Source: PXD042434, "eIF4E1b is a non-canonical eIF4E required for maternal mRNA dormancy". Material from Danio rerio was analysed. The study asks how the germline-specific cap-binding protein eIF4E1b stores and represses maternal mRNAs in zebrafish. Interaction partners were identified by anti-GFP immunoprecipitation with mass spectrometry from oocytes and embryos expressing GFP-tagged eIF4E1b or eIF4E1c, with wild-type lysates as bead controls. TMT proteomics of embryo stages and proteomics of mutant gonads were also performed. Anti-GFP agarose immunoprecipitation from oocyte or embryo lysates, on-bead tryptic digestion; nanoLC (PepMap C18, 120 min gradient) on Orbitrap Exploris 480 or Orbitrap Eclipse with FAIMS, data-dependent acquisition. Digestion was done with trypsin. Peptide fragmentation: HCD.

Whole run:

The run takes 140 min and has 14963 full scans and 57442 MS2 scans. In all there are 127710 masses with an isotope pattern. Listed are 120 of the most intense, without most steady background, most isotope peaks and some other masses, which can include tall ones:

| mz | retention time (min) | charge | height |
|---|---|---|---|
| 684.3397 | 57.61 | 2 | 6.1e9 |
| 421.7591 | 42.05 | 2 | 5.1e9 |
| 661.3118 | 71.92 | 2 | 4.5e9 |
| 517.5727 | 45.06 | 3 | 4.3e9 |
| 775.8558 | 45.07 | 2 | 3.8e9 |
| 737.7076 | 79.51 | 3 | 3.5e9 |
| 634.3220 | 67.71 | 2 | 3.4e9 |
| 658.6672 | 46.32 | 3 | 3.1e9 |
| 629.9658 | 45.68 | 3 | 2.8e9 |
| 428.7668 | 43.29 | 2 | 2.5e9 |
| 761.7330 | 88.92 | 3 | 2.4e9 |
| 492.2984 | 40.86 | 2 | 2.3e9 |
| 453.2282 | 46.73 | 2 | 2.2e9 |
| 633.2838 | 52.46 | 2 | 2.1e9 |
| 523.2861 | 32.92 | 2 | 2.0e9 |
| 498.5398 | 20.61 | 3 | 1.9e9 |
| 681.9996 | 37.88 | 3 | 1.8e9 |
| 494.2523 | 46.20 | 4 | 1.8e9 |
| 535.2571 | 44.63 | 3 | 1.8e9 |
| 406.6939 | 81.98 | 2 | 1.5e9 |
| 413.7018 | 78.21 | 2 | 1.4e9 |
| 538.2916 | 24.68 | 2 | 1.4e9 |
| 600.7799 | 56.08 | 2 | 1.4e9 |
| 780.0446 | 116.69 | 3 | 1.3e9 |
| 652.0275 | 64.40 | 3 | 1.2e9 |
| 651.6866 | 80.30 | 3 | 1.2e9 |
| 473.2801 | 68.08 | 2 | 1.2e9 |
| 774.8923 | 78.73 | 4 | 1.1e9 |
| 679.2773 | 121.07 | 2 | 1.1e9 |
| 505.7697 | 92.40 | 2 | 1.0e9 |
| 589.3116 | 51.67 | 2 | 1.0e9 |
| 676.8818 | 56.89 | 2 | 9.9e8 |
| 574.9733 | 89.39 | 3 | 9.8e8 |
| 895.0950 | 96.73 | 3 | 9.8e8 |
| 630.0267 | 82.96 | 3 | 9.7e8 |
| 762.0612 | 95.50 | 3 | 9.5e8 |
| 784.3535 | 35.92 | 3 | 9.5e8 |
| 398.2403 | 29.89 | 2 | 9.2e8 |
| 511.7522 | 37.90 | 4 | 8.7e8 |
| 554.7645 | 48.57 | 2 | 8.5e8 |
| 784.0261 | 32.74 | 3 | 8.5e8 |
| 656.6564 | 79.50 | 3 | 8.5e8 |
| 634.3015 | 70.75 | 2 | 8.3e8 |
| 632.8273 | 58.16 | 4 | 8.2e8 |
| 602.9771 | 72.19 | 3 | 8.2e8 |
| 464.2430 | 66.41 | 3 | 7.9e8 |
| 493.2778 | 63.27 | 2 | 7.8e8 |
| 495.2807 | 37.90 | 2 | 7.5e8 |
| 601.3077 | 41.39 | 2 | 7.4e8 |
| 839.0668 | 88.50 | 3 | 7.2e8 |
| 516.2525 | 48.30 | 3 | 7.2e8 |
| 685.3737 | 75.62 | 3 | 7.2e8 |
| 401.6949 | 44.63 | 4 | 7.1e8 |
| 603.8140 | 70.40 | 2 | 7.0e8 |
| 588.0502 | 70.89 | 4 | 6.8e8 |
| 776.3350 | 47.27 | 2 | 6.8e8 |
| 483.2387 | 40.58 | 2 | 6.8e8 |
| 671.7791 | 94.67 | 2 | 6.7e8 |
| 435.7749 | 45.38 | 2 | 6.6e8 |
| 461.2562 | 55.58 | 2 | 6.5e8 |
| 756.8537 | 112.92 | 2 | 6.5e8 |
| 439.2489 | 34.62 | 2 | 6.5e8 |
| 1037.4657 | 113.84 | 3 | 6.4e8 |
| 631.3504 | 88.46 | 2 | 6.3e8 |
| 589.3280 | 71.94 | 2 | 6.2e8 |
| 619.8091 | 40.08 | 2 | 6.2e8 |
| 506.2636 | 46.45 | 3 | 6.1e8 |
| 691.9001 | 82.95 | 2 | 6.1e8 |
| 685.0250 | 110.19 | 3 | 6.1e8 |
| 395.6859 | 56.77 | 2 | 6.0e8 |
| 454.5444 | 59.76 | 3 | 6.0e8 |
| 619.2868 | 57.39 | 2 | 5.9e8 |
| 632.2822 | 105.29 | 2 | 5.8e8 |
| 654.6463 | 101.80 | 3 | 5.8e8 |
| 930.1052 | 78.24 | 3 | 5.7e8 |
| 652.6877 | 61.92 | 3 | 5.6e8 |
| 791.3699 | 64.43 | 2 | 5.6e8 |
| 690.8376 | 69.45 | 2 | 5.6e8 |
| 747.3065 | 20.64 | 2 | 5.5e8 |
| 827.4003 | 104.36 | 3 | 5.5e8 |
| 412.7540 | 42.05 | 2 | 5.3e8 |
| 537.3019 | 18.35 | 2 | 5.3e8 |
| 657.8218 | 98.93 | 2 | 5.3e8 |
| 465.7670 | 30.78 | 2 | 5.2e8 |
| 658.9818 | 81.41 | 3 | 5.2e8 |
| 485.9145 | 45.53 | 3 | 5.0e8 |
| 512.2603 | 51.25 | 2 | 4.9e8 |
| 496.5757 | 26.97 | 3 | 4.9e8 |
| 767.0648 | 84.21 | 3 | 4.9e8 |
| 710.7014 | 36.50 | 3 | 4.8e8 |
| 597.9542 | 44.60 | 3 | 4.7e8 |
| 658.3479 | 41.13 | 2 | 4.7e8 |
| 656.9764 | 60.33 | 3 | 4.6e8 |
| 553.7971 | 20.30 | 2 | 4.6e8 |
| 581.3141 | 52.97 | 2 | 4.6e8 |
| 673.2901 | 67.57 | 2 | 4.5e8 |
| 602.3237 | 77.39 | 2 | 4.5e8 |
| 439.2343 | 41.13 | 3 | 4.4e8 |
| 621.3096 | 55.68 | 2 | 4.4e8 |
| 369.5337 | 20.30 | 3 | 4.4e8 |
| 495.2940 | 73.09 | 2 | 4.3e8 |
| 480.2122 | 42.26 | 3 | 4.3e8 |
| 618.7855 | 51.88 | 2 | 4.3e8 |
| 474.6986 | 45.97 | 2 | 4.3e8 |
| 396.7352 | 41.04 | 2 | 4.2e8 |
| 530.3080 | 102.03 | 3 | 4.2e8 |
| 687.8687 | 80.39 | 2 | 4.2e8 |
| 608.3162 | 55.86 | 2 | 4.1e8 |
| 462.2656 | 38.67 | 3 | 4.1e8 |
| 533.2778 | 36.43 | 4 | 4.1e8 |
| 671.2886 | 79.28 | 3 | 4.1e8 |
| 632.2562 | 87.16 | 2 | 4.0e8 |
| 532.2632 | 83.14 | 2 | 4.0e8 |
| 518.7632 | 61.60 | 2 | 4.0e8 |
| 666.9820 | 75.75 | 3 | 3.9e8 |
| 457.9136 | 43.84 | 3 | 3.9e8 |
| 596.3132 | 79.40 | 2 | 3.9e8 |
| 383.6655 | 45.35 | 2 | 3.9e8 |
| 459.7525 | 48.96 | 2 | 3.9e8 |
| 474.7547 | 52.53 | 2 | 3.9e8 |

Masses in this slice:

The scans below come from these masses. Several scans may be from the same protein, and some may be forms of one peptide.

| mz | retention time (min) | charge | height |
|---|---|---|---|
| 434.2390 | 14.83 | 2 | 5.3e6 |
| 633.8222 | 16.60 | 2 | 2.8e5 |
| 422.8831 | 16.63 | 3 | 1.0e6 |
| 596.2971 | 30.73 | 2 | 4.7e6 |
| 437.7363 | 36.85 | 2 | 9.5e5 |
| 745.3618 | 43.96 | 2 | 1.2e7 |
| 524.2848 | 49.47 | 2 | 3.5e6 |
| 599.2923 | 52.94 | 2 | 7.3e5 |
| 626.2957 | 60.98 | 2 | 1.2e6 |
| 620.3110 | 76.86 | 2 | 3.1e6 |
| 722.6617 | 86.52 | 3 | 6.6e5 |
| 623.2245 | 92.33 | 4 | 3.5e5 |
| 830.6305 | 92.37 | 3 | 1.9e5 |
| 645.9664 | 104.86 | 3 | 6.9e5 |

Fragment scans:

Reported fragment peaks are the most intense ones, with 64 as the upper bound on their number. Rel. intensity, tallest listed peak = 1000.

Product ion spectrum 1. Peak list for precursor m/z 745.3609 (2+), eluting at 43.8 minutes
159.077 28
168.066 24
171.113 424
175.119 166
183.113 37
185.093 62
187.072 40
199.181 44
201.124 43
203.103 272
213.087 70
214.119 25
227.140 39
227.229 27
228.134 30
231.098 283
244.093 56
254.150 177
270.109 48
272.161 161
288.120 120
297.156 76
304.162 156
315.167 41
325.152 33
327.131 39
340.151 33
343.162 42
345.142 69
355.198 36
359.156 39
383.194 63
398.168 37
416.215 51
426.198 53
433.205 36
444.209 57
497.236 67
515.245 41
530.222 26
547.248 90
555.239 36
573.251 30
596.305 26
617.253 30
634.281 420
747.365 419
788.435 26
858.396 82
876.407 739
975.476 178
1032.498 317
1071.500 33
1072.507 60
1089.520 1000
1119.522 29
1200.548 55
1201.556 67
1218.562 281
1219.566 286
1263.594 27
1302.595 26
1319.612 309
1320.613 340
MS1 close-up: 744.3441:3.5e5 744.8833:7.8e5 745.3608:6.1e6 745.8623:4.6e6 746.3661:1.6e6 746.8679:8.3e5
Peak annotations:
175.119 → y1 +R
304.162 → y2 +E
433.205 → y3 +E
547.248 → y4 +N
634.281 → y5 +S
747.365 → y6 +L
876.407 → y7 +E
975.476 → y8 +V
1032.498 → y9 +G
1089.520 → y10 +G
1218.562 → y11 +E
1319.612 → y12 +T
171.113 → b2 +AV
272.161 → b3 +T
515.245 → b6 +EGG
530.222 → y4-NH3
617.253 → y5-NH3
858.396 → y7-H2O
1071.500 → y10-H2O
1200.548 → y11-H2O
1302.595 → y12-NH3
254.150 → b3-H2O
383.194 → b4-H2O
497.236 → b6-H2O
596.305 → b7-H2O
159.077 → internal EG-CO
183.113 → internal VT-H2O
187.072 → internal EG
201.124 → internal VT
203.103 → internal TE-CO
213.087 → internal TE-H2O
214.119 → internal GGV
231.098 → internal TE
244.093 → internal NE
270.109 → internal TEG-H2O
288.120 → internal TEG
297.156 → internal LSN-H2O
315.167 → internal LSN
343.162 → internal EGGV
345.142 → internal TEGG
444.209 → internal ELSN
1201.556 → y11-H2O isotope
1219.566 → y11 isotope
1320.613 → y12 isotope
Proposed sequence: AVTEGGVELSNEER
Assignment confidence: high

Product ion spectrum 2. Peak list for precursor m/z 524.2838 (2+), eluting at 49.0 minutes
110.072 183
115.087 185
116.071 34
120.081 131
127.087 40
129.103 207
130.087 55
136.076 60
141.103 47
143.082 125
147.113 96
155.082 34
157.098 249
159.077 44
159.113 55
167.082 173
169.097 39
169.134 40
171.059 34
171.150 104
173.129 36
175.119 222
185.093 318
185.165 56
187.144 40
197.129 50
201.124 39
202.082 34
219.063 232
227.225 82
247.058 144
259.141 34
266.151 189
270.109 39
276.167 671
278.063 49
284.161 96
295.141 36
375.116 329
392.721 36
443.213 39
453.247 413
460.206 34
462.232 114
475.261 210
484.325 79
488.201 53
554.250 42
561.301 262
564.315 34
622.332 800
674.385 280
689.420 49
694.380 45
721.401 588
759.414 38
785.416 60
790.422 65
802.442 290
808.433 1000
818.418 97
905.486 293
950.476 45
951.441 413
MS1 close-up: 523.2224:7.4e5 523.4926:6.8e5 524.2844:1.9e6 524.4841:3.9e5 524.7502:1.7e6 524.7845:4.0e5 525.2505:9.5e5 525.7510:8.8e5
Peak annotations:
175.119 → y1 +R
475.261 → y4 +SNV
622.332 → y5 +F
721.401 → y6 +V
808.433 → y7 +S
905.486 → y8 +P
453.247 → y8 2+
143.082 → b2 +AA
790.422 → y7-H2O
115.087 → a2
141.103 → internal AP-CO
157.098 → internal PS-CO
167.082 → internal PS-H2O
169.097 → internal AP
185.093 → internal PS
202.082 → internal SN
266.151 → internal PSV-H2O
284.161 → internal PSV
120.081 → imm. F
Proposed sequence: AAPSVFSNVR
Assignment confidence: high

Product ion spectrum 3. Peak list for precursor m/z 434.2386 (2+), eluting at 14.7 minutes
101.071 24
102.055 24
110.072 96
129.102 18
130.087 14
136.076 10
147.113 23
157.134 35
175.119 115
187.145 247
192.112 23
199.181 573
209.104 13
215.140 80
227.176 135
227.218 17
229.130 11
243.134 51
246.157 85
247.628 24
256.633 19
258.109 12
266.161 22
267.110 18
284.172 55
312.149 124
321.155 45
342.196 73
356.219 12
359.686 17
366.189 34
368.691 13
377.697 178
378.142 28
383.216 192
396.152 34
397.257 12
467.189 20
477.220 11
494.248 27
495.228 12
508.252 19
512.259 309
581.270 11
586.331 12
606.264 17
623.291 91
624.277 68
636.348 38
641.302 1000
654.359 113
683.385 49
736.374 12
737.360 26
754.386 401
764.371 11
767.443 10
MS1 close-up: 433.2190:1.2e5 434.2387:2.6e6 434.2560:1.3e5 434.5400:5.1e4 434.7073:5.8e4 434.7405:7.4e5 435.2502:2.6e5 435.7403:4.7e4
Peak annotations:
175.119 → y1 +R
246.157 → y2 +A
383.216 → y3 +H
512.259 → y4 +E
256.633 → y4 2+
641.302 → y5 +E
321.155 → y5 2+
754.386 → y6 +I
377.697 → y6 2+
227.176 → b2 +LI
356.219 → b3 +E
229.130 → y2-NH3
366.189 → y3-NH3
494.248 → y4-H2O
495.228 → y4-NH3
247.628 → y4-H2O 2+
623.291 → y5-H2O
624.277 → y5-NH3
312.149 → y5-H2O 2+
736.374 → y6-H2O
737.360 → y6-NH3
368.691 → y6-H2O 2+
199.181 → a2
209.104 → internal HA
215.140 → internal IE-CO
243.134 → internal IE
267.110 → internal EH
378.142 → internal EEH-H2O
396.152 → internal EEH
467.189 → internal EEHA
102.055 → imm. E
110.072 → imm. H
Proposed sequence: LIEEHAR
Assignment confidence: fairly high
Alternative assignments: LLEEHAR, very low

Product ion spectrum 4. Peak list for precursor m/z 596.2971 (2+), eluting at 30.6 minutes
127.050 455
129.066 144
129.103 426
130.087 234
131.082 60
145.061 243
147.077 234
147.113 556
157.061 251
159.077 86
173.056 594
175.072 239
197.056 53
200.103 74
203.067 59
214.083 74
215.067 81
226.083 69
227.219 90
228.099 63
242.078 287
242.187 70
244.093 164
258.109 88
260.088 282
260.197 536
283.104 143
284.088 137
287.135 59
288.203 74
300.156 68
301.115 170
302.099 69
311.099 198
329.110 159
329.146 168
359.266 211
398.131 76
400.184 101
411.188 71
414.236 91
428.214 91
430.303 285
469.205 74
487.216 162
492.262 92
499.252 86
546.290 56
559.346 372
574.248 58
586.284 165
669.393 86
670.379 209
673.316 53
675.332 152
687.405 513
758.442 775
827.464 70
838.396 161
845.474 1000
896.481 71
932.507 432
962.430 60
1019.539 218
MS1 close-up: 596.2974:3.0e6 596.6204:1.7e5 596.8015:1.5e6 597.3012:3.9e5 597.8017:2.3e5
Peak annotations: no ion series assigned
Proposed sequence: unidentified

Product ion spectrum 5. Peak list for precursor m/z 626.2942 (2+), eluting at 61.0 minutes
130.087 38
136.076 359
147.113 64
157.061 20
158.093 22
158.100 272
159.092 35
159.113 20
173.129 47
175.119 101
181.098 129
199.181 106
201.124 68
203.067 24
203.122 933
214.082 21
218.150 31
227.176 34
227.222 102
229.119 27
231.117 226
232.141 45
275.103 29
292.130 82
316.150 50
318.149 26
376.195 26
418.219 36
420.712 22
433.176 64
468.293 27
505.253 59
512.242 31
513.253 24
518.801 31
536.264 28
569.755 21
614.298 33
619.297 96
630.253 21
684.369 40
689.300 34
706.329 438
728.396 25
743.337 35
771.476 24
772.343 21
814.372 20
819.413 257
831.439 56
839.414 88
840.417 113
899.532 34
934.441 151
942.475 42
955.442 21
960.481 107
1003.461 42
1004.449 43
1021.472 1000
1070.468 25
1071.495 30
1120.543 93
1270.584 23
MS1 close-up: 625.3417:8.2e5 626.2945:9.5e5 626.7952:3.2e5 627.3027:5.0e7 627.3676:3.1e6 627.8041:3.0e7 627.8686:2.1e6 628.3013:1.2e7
Peak annotations:
175.119 → y1 +R
232.141 → y2 +G
418.219 → y3 +W
505.253 → y4 +S
619.297 → y5 +N
706.329 → y6 +S
819.413 → y7 +I
934.441 → y8 +D
1021.472 → y9 +S
1120.543 → y10 +V
231.117 → b2 +MV
318.149 → b3 +S
433.176 → b4 +D
158.093 → y1-NH3
689.300 → y6-NH3
1003.461 → y9-H2O
1004.449 → y9-NH3
203.122 → a2
173.129 → internal IS-CO
201.124 → internal IS
203.067 → internal SD
229.119 → internal DI
316.150 → internal SDI
159.092 → imm. W
Proposed sequence: MVSDISNSWGR
Assignment confidence: high

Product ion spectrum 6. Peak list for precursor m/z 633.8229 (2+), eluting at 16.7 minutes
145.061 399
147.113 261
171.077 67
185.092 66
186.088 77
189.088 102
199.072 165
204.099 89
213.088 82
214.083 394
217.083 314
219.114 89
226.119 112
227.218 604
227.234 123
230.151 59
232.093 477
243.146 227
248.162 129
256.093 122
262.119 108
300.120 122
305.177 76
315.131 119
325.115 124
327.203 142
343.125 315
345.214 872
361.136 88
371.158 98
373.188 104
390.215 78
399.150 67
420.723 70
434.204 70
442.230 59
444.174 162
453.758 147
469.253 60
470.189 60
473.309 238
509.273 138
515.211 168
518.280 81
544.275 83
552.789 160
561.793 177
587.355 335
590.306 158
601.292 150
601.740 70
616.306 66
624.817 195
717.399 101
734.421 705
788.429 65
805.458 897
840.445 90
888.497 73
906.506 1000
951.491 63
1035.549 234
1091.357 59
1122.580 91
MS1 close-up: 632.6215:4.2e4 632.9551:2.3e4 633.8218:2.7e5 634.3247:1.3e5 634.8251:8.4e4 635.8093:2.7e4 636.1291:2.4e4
Peak annotations:
147.113 → y1 +K
248.162 → y2 +T
345.214 → y3 +P
473.309 → y4 +K
587.355 → y5 +N
734.421 → y6 +F
805.458 → y7 +A
906.506 → y8 +T
453.758 → y8 2+
1035.549 → y9 +E
518.280 → y9 2+
1122.580 → y10 +S
561.793 → y10 2+
590.306 → y11 2+ +G
145.061 → b2 +SG
232.093 → b3 +S
361.136 → b4 +E
230.151 → y2-H2O
327.203 → y3-H2O
717.399 → y6-NH3
788.429 → y7-NH3
888.497 → y8-H2O
509.273 → y9-H2O 2+
552.789 → y10-H2O 2+
214.083 → b3-H2O
343.125 → b4-H2O
444.174 → b5-H2O
515.211 → b6-H2O
204.099 → a3
624.817 → prec-H2O 2+
189.088 → internal SE-CO
199.072 → internal SE-H2O
217.083 → internal SE
219.114 → internal AF
243.146 → internal NK
262.119 → internal FN
390.215 → internal FNK
434.204 → internal TAFN
Proposed sequence: SGSETAFNKPTK
Assignment confidence: high

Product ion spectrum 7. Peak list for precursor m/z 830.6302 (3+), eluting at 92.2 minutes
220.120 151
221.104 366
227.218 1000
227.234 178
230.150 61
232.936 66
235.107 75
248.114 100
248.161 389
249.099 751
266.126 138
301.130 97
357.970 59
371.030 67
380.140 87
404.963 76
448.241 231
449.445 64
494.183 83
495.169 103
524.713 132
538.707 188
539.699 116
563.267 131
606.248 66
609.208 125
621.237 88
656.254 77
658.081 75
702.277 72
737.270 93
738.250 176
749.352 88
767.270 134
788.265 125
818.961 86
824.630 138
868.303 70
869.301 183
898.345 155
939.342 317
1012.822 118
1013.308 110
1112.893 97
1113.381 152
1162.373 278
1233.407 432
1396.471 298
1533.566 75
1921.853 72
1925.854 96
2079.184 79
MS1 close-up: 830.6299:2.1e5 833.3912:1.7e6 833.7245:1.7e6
Peak annotations:
248.161 → y2 +TK
448.241 → y4 +AE
563.267 → y5 +D
749.352 → y6 +W
898.345 → y7 +C[+45.9877]
1162.373 → y9 +C[+45.9877]D
1233.407 → y10 +A
1396.471 → y11 +Y
767.270 → y12 2+ +H
868.303 → y14 2+ +MA
1112.893 → y18 2+
266.126 → b2 +QH
230.150 → y2-H2O
248.114 → b2-H2O
249.099 → b2-NH3
380.140 → b3-NH3
494.183 → b4-H2O
495.169 → b4-NH3
609.208 → b5-NH3
737.270 → b6-H2O
738.250 → b6-NH3
869.301 → b7-NH3
939.342 → b8-H2O
538.707 → b9-H2O 2+
656.254 → b11-NH3 2+
788.265 → b13-NH3 2+
1012.822 → b16-H2O 2+
1013.308 → b16-NH3 2+
824.630 → prec-H2O 3+
235.107 → internal YA
301.130 → internal HY
Proposed sequence: QHMDNEMAHYAC[+45.9877]DC[+45.9877]WDAETK
Assignment confidence: fairly high

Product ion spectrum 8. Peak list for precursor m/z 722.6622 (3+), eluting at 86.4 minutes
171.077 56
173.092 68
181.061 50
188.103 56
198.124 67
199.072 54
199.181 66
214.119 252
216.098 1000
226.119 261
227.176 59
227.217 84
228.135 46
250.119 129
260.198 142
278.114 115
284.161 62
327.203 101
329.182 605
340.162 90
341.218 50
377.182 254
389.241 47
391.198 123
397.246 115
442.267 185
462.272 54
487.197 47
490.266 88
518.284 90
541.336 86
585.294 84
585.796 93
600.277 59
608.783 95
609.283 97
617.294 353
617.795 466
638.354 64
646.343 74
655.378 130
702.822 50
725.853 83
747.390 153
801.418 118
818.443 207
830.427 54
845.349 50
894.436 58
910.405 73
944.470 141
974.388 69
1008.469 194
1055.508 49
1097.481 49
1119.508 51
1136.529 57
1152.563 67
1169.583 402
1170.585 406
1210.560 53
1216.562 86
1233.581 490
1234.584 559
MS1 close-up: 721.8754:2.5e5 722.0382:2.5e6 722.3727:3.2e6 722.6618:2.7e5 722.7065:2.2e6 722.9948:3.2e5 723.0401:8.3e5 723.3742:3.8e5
Peak annotations:
1097.481 → y9
1210.560 → y10 +L
702.822 → y12 2+ +GH
173.092 → a2
Proposed sequence: EAFDDAIGHLDNLNEDSYK
Assignment confidence: low
Probably co-isolated: TNLIVNYLPQNM[+15.9949]TQEELK, charge 3, m/z 722.04; its peaks: b2 216.098, y2 260.198, b3 329.182, y3 389.241, b4 442.267, y4 518.284, b5 541.336, y5 646.343, b6 655.378, y6 747.390, b7 818.443, y8 1008.469, y9 1136.529, y10 1233.581

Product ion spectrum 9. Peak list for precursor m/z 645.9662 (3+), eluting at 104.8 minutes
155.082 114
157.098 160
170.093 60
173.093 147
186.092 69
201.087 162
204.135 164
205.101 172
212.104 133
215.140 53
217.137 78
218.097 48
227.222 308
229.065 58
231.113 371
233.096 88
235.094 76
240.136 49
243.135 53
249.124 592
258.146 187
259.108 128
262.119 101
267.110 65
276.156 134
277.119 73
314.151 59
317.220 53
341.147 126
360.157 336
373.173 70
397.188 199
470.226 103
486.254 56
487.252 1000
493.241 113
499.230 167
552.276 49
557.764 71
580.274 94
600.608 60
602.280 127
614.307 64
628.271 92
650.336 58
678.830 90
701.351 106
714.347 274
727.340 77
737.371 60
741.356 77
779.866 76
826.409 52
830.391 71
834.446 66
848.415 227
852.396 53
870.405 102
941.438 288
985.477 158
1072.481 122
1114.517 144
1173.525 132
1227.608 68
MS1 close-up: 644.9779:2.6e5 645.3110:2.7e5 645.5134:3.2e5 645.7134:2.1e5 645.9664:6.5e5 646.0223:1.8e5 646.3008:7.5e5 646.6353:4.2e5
Peak annotations:
276.156 → y2 +EK
487.252 → y4 +PN
602.280 → y5 +D
701.351 → y6 +V
848.415 → y7 +F
985.477 → y8 +H
493.241 → y8 2+
1114.517 → y9 +E
557.764 → y9 2+
1227.608 → y10 +I
614.307 → y10 2+
678.830 → y11 2+ +E
714.347 → y12 2+ +A
779.866 → y13 2+ +M
830.391 → y14 2+ +T
277.119 → b2 +EF
258.146 → y2-H2O
373.173 → y3-NH3
470.226 → y4-NH3
259.108 → b2-H2O
360.157 → b3-H2O
249.124 → a2
173.093 → internal AE-CO
201.087 → internal AE
205.101 → internal TM-CO
212.104 → internal PN
215.140 → internal EI-CO
233.096 → internal TM
243.135 → internal EI
267.110 → internal EH
341.147 → internal PNE
499.230 → internal HFVD
Proposed sequence: EFTMAEIEHFVDPNEK
Assignment confidence: high

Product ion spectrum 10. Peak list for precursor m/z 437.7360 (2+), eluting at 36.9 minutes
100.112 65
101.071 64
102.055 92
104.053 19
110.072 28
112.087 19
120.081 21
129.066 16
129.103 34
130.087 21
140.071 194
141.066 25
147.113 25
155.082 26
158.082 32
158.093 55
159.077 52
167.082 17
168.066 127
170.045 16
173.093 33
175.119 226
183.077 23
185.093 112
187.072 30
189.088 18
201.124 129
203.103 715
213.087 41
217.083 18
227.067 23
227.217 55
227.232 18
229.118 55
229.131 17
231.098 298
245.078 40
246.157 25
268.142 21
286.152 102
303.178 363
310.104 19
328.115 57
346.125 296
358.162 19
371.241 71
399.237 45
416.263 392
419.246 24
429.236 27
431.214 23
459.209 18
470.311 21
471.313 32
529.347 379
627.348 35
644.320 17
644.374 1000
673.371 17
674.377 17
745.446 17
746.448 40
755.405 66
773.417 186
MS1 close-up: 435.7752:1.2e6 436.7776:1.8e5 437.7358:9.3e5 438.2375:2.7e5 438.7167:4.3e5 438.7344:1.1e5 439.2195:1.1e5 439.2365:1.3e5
Peak annotations:
175.119 → y1 +R
246.157 → y2 +A
303.178 → y3 +G
416.263 → y4 +I
529.347 → y5 +L
644.374 → y6 +D
773.417 → y7 +E
231.098 → b2 +TE
346.125 → b3 +D
459.209 → b4 +L
158.093 → y1-NH3
229.131 → y2-NH3
286.152 → y3-NH3
399.237 → y4-NH3
627.348 → y6-NH3
755.405 → y7-H2O
213.087 → b2-H2O
328.115 → b3-H2O
203.103 → a2
431.214 → a4
101.071 → internal GA-CO
129.066 → internal GA
201.124 → internal DL-CO
217.083 → internal ED-CO
227.067 → internal ED-H2O
229.118 → internal DL
245.078 → internal ED
358.162 → internal EDL
102.055 → imm. E
112.087 → imm. R-NH3
Proposed sequence: TEDLIGAR
Assignment confidence: high

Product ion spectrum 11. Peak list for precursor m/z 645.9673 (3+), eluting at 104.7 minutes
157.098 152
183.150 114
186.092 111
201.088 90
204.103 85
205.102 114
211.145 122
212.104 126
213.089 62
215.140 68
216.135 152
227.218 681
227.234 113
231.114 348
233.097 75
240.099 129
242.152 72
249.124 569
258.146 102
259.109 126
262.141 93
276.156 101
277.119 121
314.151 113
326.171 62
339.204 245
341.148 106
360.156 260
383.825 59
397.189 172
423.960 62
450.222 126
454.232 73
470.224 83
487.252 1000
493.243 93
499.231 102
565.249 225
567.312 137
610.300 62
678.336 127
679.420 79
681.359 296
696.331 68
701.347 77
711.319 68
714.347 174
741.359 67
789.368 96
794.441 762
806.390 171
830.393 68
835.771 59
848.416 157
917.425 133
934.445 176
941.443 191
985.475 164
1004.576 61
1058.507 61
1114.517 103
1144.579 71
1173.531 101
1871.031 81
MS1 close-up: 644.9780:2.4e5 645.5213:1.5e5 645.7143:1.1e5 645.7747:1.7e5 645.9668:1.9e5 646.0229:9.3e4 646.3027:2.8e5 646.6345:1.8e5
Same precursor as scan 9 and at about the same time. Shared peaks include scan 9's y4, y6, y7, y8, y8 2+, y9, y12 2+ and y14 2+.
Peak annotations:
276.156 → y2 +EK
487.252 → y4 +PN
701.347 → y6 +VD
848.416 → y7 +F
985.475 → y8 +H
493.243 → y8 2+
1114.517 → y9 +E
714.347 → y12 2+ +AEI
830.393 → y14 2+ +TM
277.119 → b2 +EF
258.146 → y2-H2O
470.224 → y4-NH3
259.109 → b2-H2O
360.156 → b3-H2O
249.124 → a2
341.148 → internal PNE
499.231 → internal HFVD
Proposed sequence: EFTMAEIEHFVDPNEK
Assignment confidence: high
Probably co-isolated: DPLQLNLPIQQIDTSKD, charge 3, m/z 646.68; its peaks: b2 213.089, y2 262.141, b3 326.171, y4 450.222, b4 454.232, y5 565.249, b5 567.312, y6 678.336, b6 681.359, b7 794.441, y7 806.390, y8 934.445, b9 1004.576, y10 1144.579

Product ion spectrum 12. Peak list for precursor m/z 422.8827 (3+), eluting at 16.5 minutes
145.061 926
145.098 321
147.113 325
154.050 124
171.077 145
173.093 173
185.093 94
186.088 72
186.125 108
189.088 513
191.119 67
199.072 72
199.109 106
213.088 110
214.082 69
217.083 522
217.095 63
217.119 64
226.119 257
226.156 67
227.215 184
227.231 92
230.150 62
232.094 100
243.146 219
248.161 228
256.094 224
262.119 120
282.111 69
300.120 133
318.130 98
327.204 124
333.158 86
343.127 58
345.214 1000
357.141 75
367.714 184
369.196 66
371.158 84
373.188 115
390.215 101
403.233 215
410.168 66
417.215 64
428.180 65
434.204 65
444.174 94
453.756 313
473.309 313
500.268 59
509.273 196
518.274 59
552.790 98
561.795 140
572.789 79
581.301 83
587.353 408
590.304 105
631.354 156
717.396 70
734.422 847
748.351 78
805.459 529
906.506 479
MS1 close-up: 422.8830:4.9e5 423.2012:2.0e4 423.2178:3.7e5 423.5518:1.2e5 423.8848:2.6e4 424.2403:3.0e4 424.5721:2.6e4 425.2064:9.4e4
Same neutral mass as scan 6, at another charge and at about the same time. Shared peaks include that scan's y5, y6, y7, y8, y8 2+, y9 2+, y10 2+ and y11 2+.
Peak annotations:
147.113 → y1 +K
248.161 → y2 +T
345.214 → y3 +P
473.309 → y4 +K
587.353 → y5 +N
734.422 → y6 +F
367.714 → y6 2+
805.459 → y7 +A
403.233 → y7 2+
906.506 → y8 +T
453.756 → y8 2+
518.274 → y9 2+ +E
561.795 → y10 2+ +S
590.304 → y11 2+ +G
145.061 → b2 +SG
232.094 → b3 +S
230.150 → y2-H2O
327.204 → y3-H2O
717.396 → y6-NH3
509.273 → y9-H2O 2+
552.790 → y10-H2O 2+
581.301 → y11-H2O 2+
214.082 → b3-H2O
343.127 → b4-H2O
444.174 → b5-H2O
145.098 → internal TA-CO
173.093 → internal TA
189.088 → internal SE-CO
199.072 → internal SE-H2O
199.109 → internal PT
217.083 → internal SE
226.156 → internal KP
243.146 → internal NK
262.119 → internal FN
300.120 → internal SET-H2O
318.130 → internal SET
333.158 → internal AFN
390.215 → internal FNK
434.204 → internal TAFN
Proposed sequence: SGSETAFNKPTK
Assignment confidence: high

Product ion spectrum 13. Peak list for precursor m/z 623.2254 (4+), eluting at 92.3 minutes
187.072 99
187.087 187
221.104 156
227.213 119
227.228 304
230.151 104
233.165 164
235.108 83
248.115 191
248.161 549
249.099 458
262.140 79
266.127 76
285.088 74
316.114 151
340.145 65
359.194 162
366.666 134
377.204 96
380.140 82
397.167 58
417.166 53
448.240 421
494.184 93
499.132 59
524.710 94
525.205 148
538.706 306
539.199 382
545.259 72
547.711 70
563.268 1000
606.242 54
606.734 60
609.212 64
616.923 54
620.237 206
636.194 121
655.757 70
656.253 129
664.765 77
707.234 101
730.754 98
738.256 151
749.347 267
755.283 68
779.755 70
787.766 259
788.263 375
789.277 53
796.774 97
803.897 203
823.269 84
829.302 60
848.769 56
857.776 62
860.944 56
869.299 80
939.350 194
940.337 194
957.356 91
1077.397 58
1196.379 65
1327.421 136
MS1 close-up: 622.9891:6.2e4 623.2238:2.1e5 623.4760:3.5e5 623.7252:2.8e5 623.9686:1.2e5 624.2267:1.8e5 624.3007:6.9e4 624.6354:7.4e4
Same neutral mass as scan 7, in a different charge state and at about the same time. The peaks in common include scan 7's b2, y2, y4, y5 and y6.
Peak annotations:
248.161 → y2 +TK
377.204 → y3 +E
448.240 → y4 +A
563.268 → y5 +D
749.347 → y6 +W
266.127 → b2 +QH
397.167 → b3 +M
755.283 → b6 +DNE
957.356 → b8 +MA
547.711 → b9 2+ +H
664.765 → b11 2+ +YA
796.774 → b13 2+ +C[+45.9877]D
230.151 → y2-H2O
359.194 → y3-H2O
545.259 → y5-H2O
366.666 → y6-NH3 2+
248.115 → b2-H2O
249.099 → b2-NH3
380.140 → b3-NH3
494.184 → b4-H2O
609.212 → b5-NH3
738.256 → b6-NH3
869.299 → b7-NH3
939.350 → b8-H2O
940.337 → b8-NH3
1077.397 → b9-NH3
538.706 → b9-H2O 2+
539.199 → b9-NH3 2+
620.237 → b10-H2O 2+
655.757 → b11-H2O 2+
656.253 → b11-NH3 2+
730.754 → b12-NH3 2+
787.766 → b13-H2O 2+
788.263 → b13-NH3 2+
187.072 → internal DA
235.108 → internal YA
316.114 → internal DAE
340.145 → internal MAH
417.166 → internal DAET
499.132 → internal YAC[+45.9877]D
Proposed sequence: QHMDNEMAHYAC[+45.9877]DC[+45.9877]WDAETK
Assignment confidence: fairly high

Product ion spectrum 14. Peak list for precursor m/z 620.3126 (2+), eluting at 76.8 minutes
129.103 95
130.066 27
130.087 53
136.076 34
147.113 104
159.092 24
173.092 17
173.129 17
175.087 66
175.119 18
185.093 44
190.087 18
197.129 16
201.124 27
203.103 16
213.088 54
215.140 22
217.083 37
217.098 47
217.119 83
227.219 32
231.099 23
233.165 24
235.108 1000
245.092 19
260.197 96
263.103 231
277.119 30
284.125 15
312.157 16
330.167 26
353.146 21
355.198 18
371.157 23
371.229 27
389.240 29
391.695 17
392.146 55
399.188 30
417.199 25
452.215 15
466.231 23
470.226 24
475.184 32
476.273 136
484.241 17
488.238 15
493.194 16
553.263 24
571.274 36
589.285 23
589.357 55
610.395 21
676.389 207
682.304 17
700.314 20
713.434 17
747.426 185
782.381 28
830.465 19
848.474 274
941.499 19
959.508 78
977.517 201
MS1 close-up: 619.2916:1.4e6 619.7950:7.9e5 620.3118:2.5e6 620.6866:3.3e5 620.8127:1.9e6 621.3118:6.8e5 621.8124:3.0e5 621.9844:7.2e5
Peak annotations:
147.113 → y1 +K
260.197 → y2 +I
389.240 → y3 +E
476.273 → y4 +S
589.357 → y5 +L
676.389 → y6 +S
747.426 → y7 +A
848.474 → y8 +T
977.517 → y9 +E
263.103 → b2 +DF
392.146 → b3 +E
493.194 → b4 +T
129.103 → y1-H2O
130.087 → y1-NH3
371.229 → y3-H2O
830.465 → y8-H2O
959.508 → y9-H2O
245.092 → b2-H2O
475.184 → b4-H2O
235.108 → a2
173.092 → internal TA
173.129 → internal SL-CO
201.124 → internal SL
203.103 → internal ET-CO
213.088 → internal ET-H2O
217.083 → internal SE
231.099 → internal ET
277.119 → internal FE
312.157 → internal LSE-H2O
330.167 → internal LSE
417.199 → internal SLSE
Proposed sequence: DFETASLSEIK
Assignment confidence: high

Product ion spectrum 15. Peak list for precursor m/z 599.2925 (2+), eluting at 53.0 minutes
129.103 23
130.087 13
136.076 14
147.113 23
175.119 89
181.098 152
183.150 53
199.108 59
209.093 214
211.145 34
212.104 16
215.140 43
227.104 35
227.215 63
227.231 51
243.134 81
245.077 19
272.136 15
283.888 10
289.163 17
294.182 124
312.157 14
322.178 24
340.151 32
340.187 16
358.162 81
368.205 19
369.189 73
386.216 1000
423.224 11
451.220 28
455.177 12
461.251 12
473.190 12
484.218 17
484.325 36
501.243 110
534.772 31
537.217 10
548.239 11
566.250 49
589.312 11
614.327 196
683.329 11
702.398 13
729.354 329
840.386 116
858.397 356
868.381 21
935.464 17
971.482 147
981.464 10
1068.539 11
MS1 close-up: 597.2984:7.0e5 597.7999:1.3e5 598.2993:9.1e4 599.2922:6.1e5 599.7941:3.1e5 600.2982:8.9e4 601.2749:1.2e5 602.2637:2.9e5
Peak annotations:
175.119 → y1 +R
289.163 → y2 +N
386.216 → y3 +P
501.243 → y4 +D
614.327 → y5 +L
729.354 → y6 +D
858.397 → y7 +E
971.482 → y8 +I
1068.539 → y9 +P
534.772 → y9 2+
227.104 → b2 +EP
340.187 → b3 +I
272.136 → y2-NH3
368.205 → y3-H2O
369.189 → y3-NH3
484.218 → y4-NH3
840.386 → y7-H2O
209.093 → b2-H2O
322.178 → b3-H2O
451.220 → b4-H2O
566.250 → b5-H2O
199.108 → a2
183.150 → internal PI-CO
211.145 → internal PI
212.104 → internal PN
215.140 → internal IE-CO
243.134 → internal IE
245.077 → internal ED
340.151 → internal IED-H2O
358.162 → internal IED
473.190 → internal EDLD
683.329 → internal PIEDLD
Proposed sequence: EPIEDLDPNR
Assignment confidence: high

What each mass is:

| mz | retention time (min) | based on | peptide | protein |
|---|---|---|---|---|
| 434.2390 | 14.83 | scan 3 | LIEEHAR | actn1 |
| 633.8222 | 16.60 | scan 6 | SGSETAFNKPTK | mustn1a |
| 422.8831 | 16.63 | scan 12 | SGSETAFNKPTK | mustn1a |
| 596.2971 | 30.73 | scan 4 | no label | - |
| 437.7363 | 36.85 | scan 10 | TEDLIGAR | mustn1a |
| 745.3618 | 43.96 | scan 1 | AVTEGGVELSNEER | ywhaba (or a close relative) |
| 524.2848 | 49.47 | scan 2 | AAPSVFSNVR | mustn1a |
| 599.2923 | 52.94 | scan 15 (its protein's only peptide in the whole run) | EPIEDLDPNR | atp13a1 (rests on one peptide) |
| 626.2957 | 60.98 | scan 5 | MVSDISNSWGR | actn1 |
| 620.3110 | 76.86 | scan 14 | DFETASLSEIK | actn1 |
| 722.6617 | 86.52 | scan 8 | EAFDDAIGHLDNLNEDSYK (uncertain) | a variant or close relative of ywhaba, if the peptide is right |
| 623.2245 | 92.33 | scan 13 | QHMDNEMAHYAC[+45.9877]DC[+45.9877]WDAETK | gars1 |
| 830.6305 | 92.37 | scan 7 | QHMDNEMAHYAC[+45.9877]DC[+45.9877]WDAETK | gars1 |
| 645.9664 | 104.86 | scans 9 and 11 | EFTMAEIEHFVDPNEK | gars1 |

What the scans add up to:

- Scans 2, 6, 10 and 12: 3 peptides of Musculoskeletal embryonic nuclear protein 1 (mustn1a, E7F422). These scans cover residues 17-24 and 50-71 of its 73 residues.
- Scans 3, 5 and 14: 3 peptides of Alpha-actinin-1 isoform X6 (actn1, A0AB32T375). These scans cover residues 370-380, 431-441 and 628-634 of its 924 residues.
- Scans 7, 9, 11 and 13: 2 peptides of Glycine--tRNA ligase (gars1, A0AB13A8A7). These scans cover residues 355-370 and 441-460 of its 749 residues.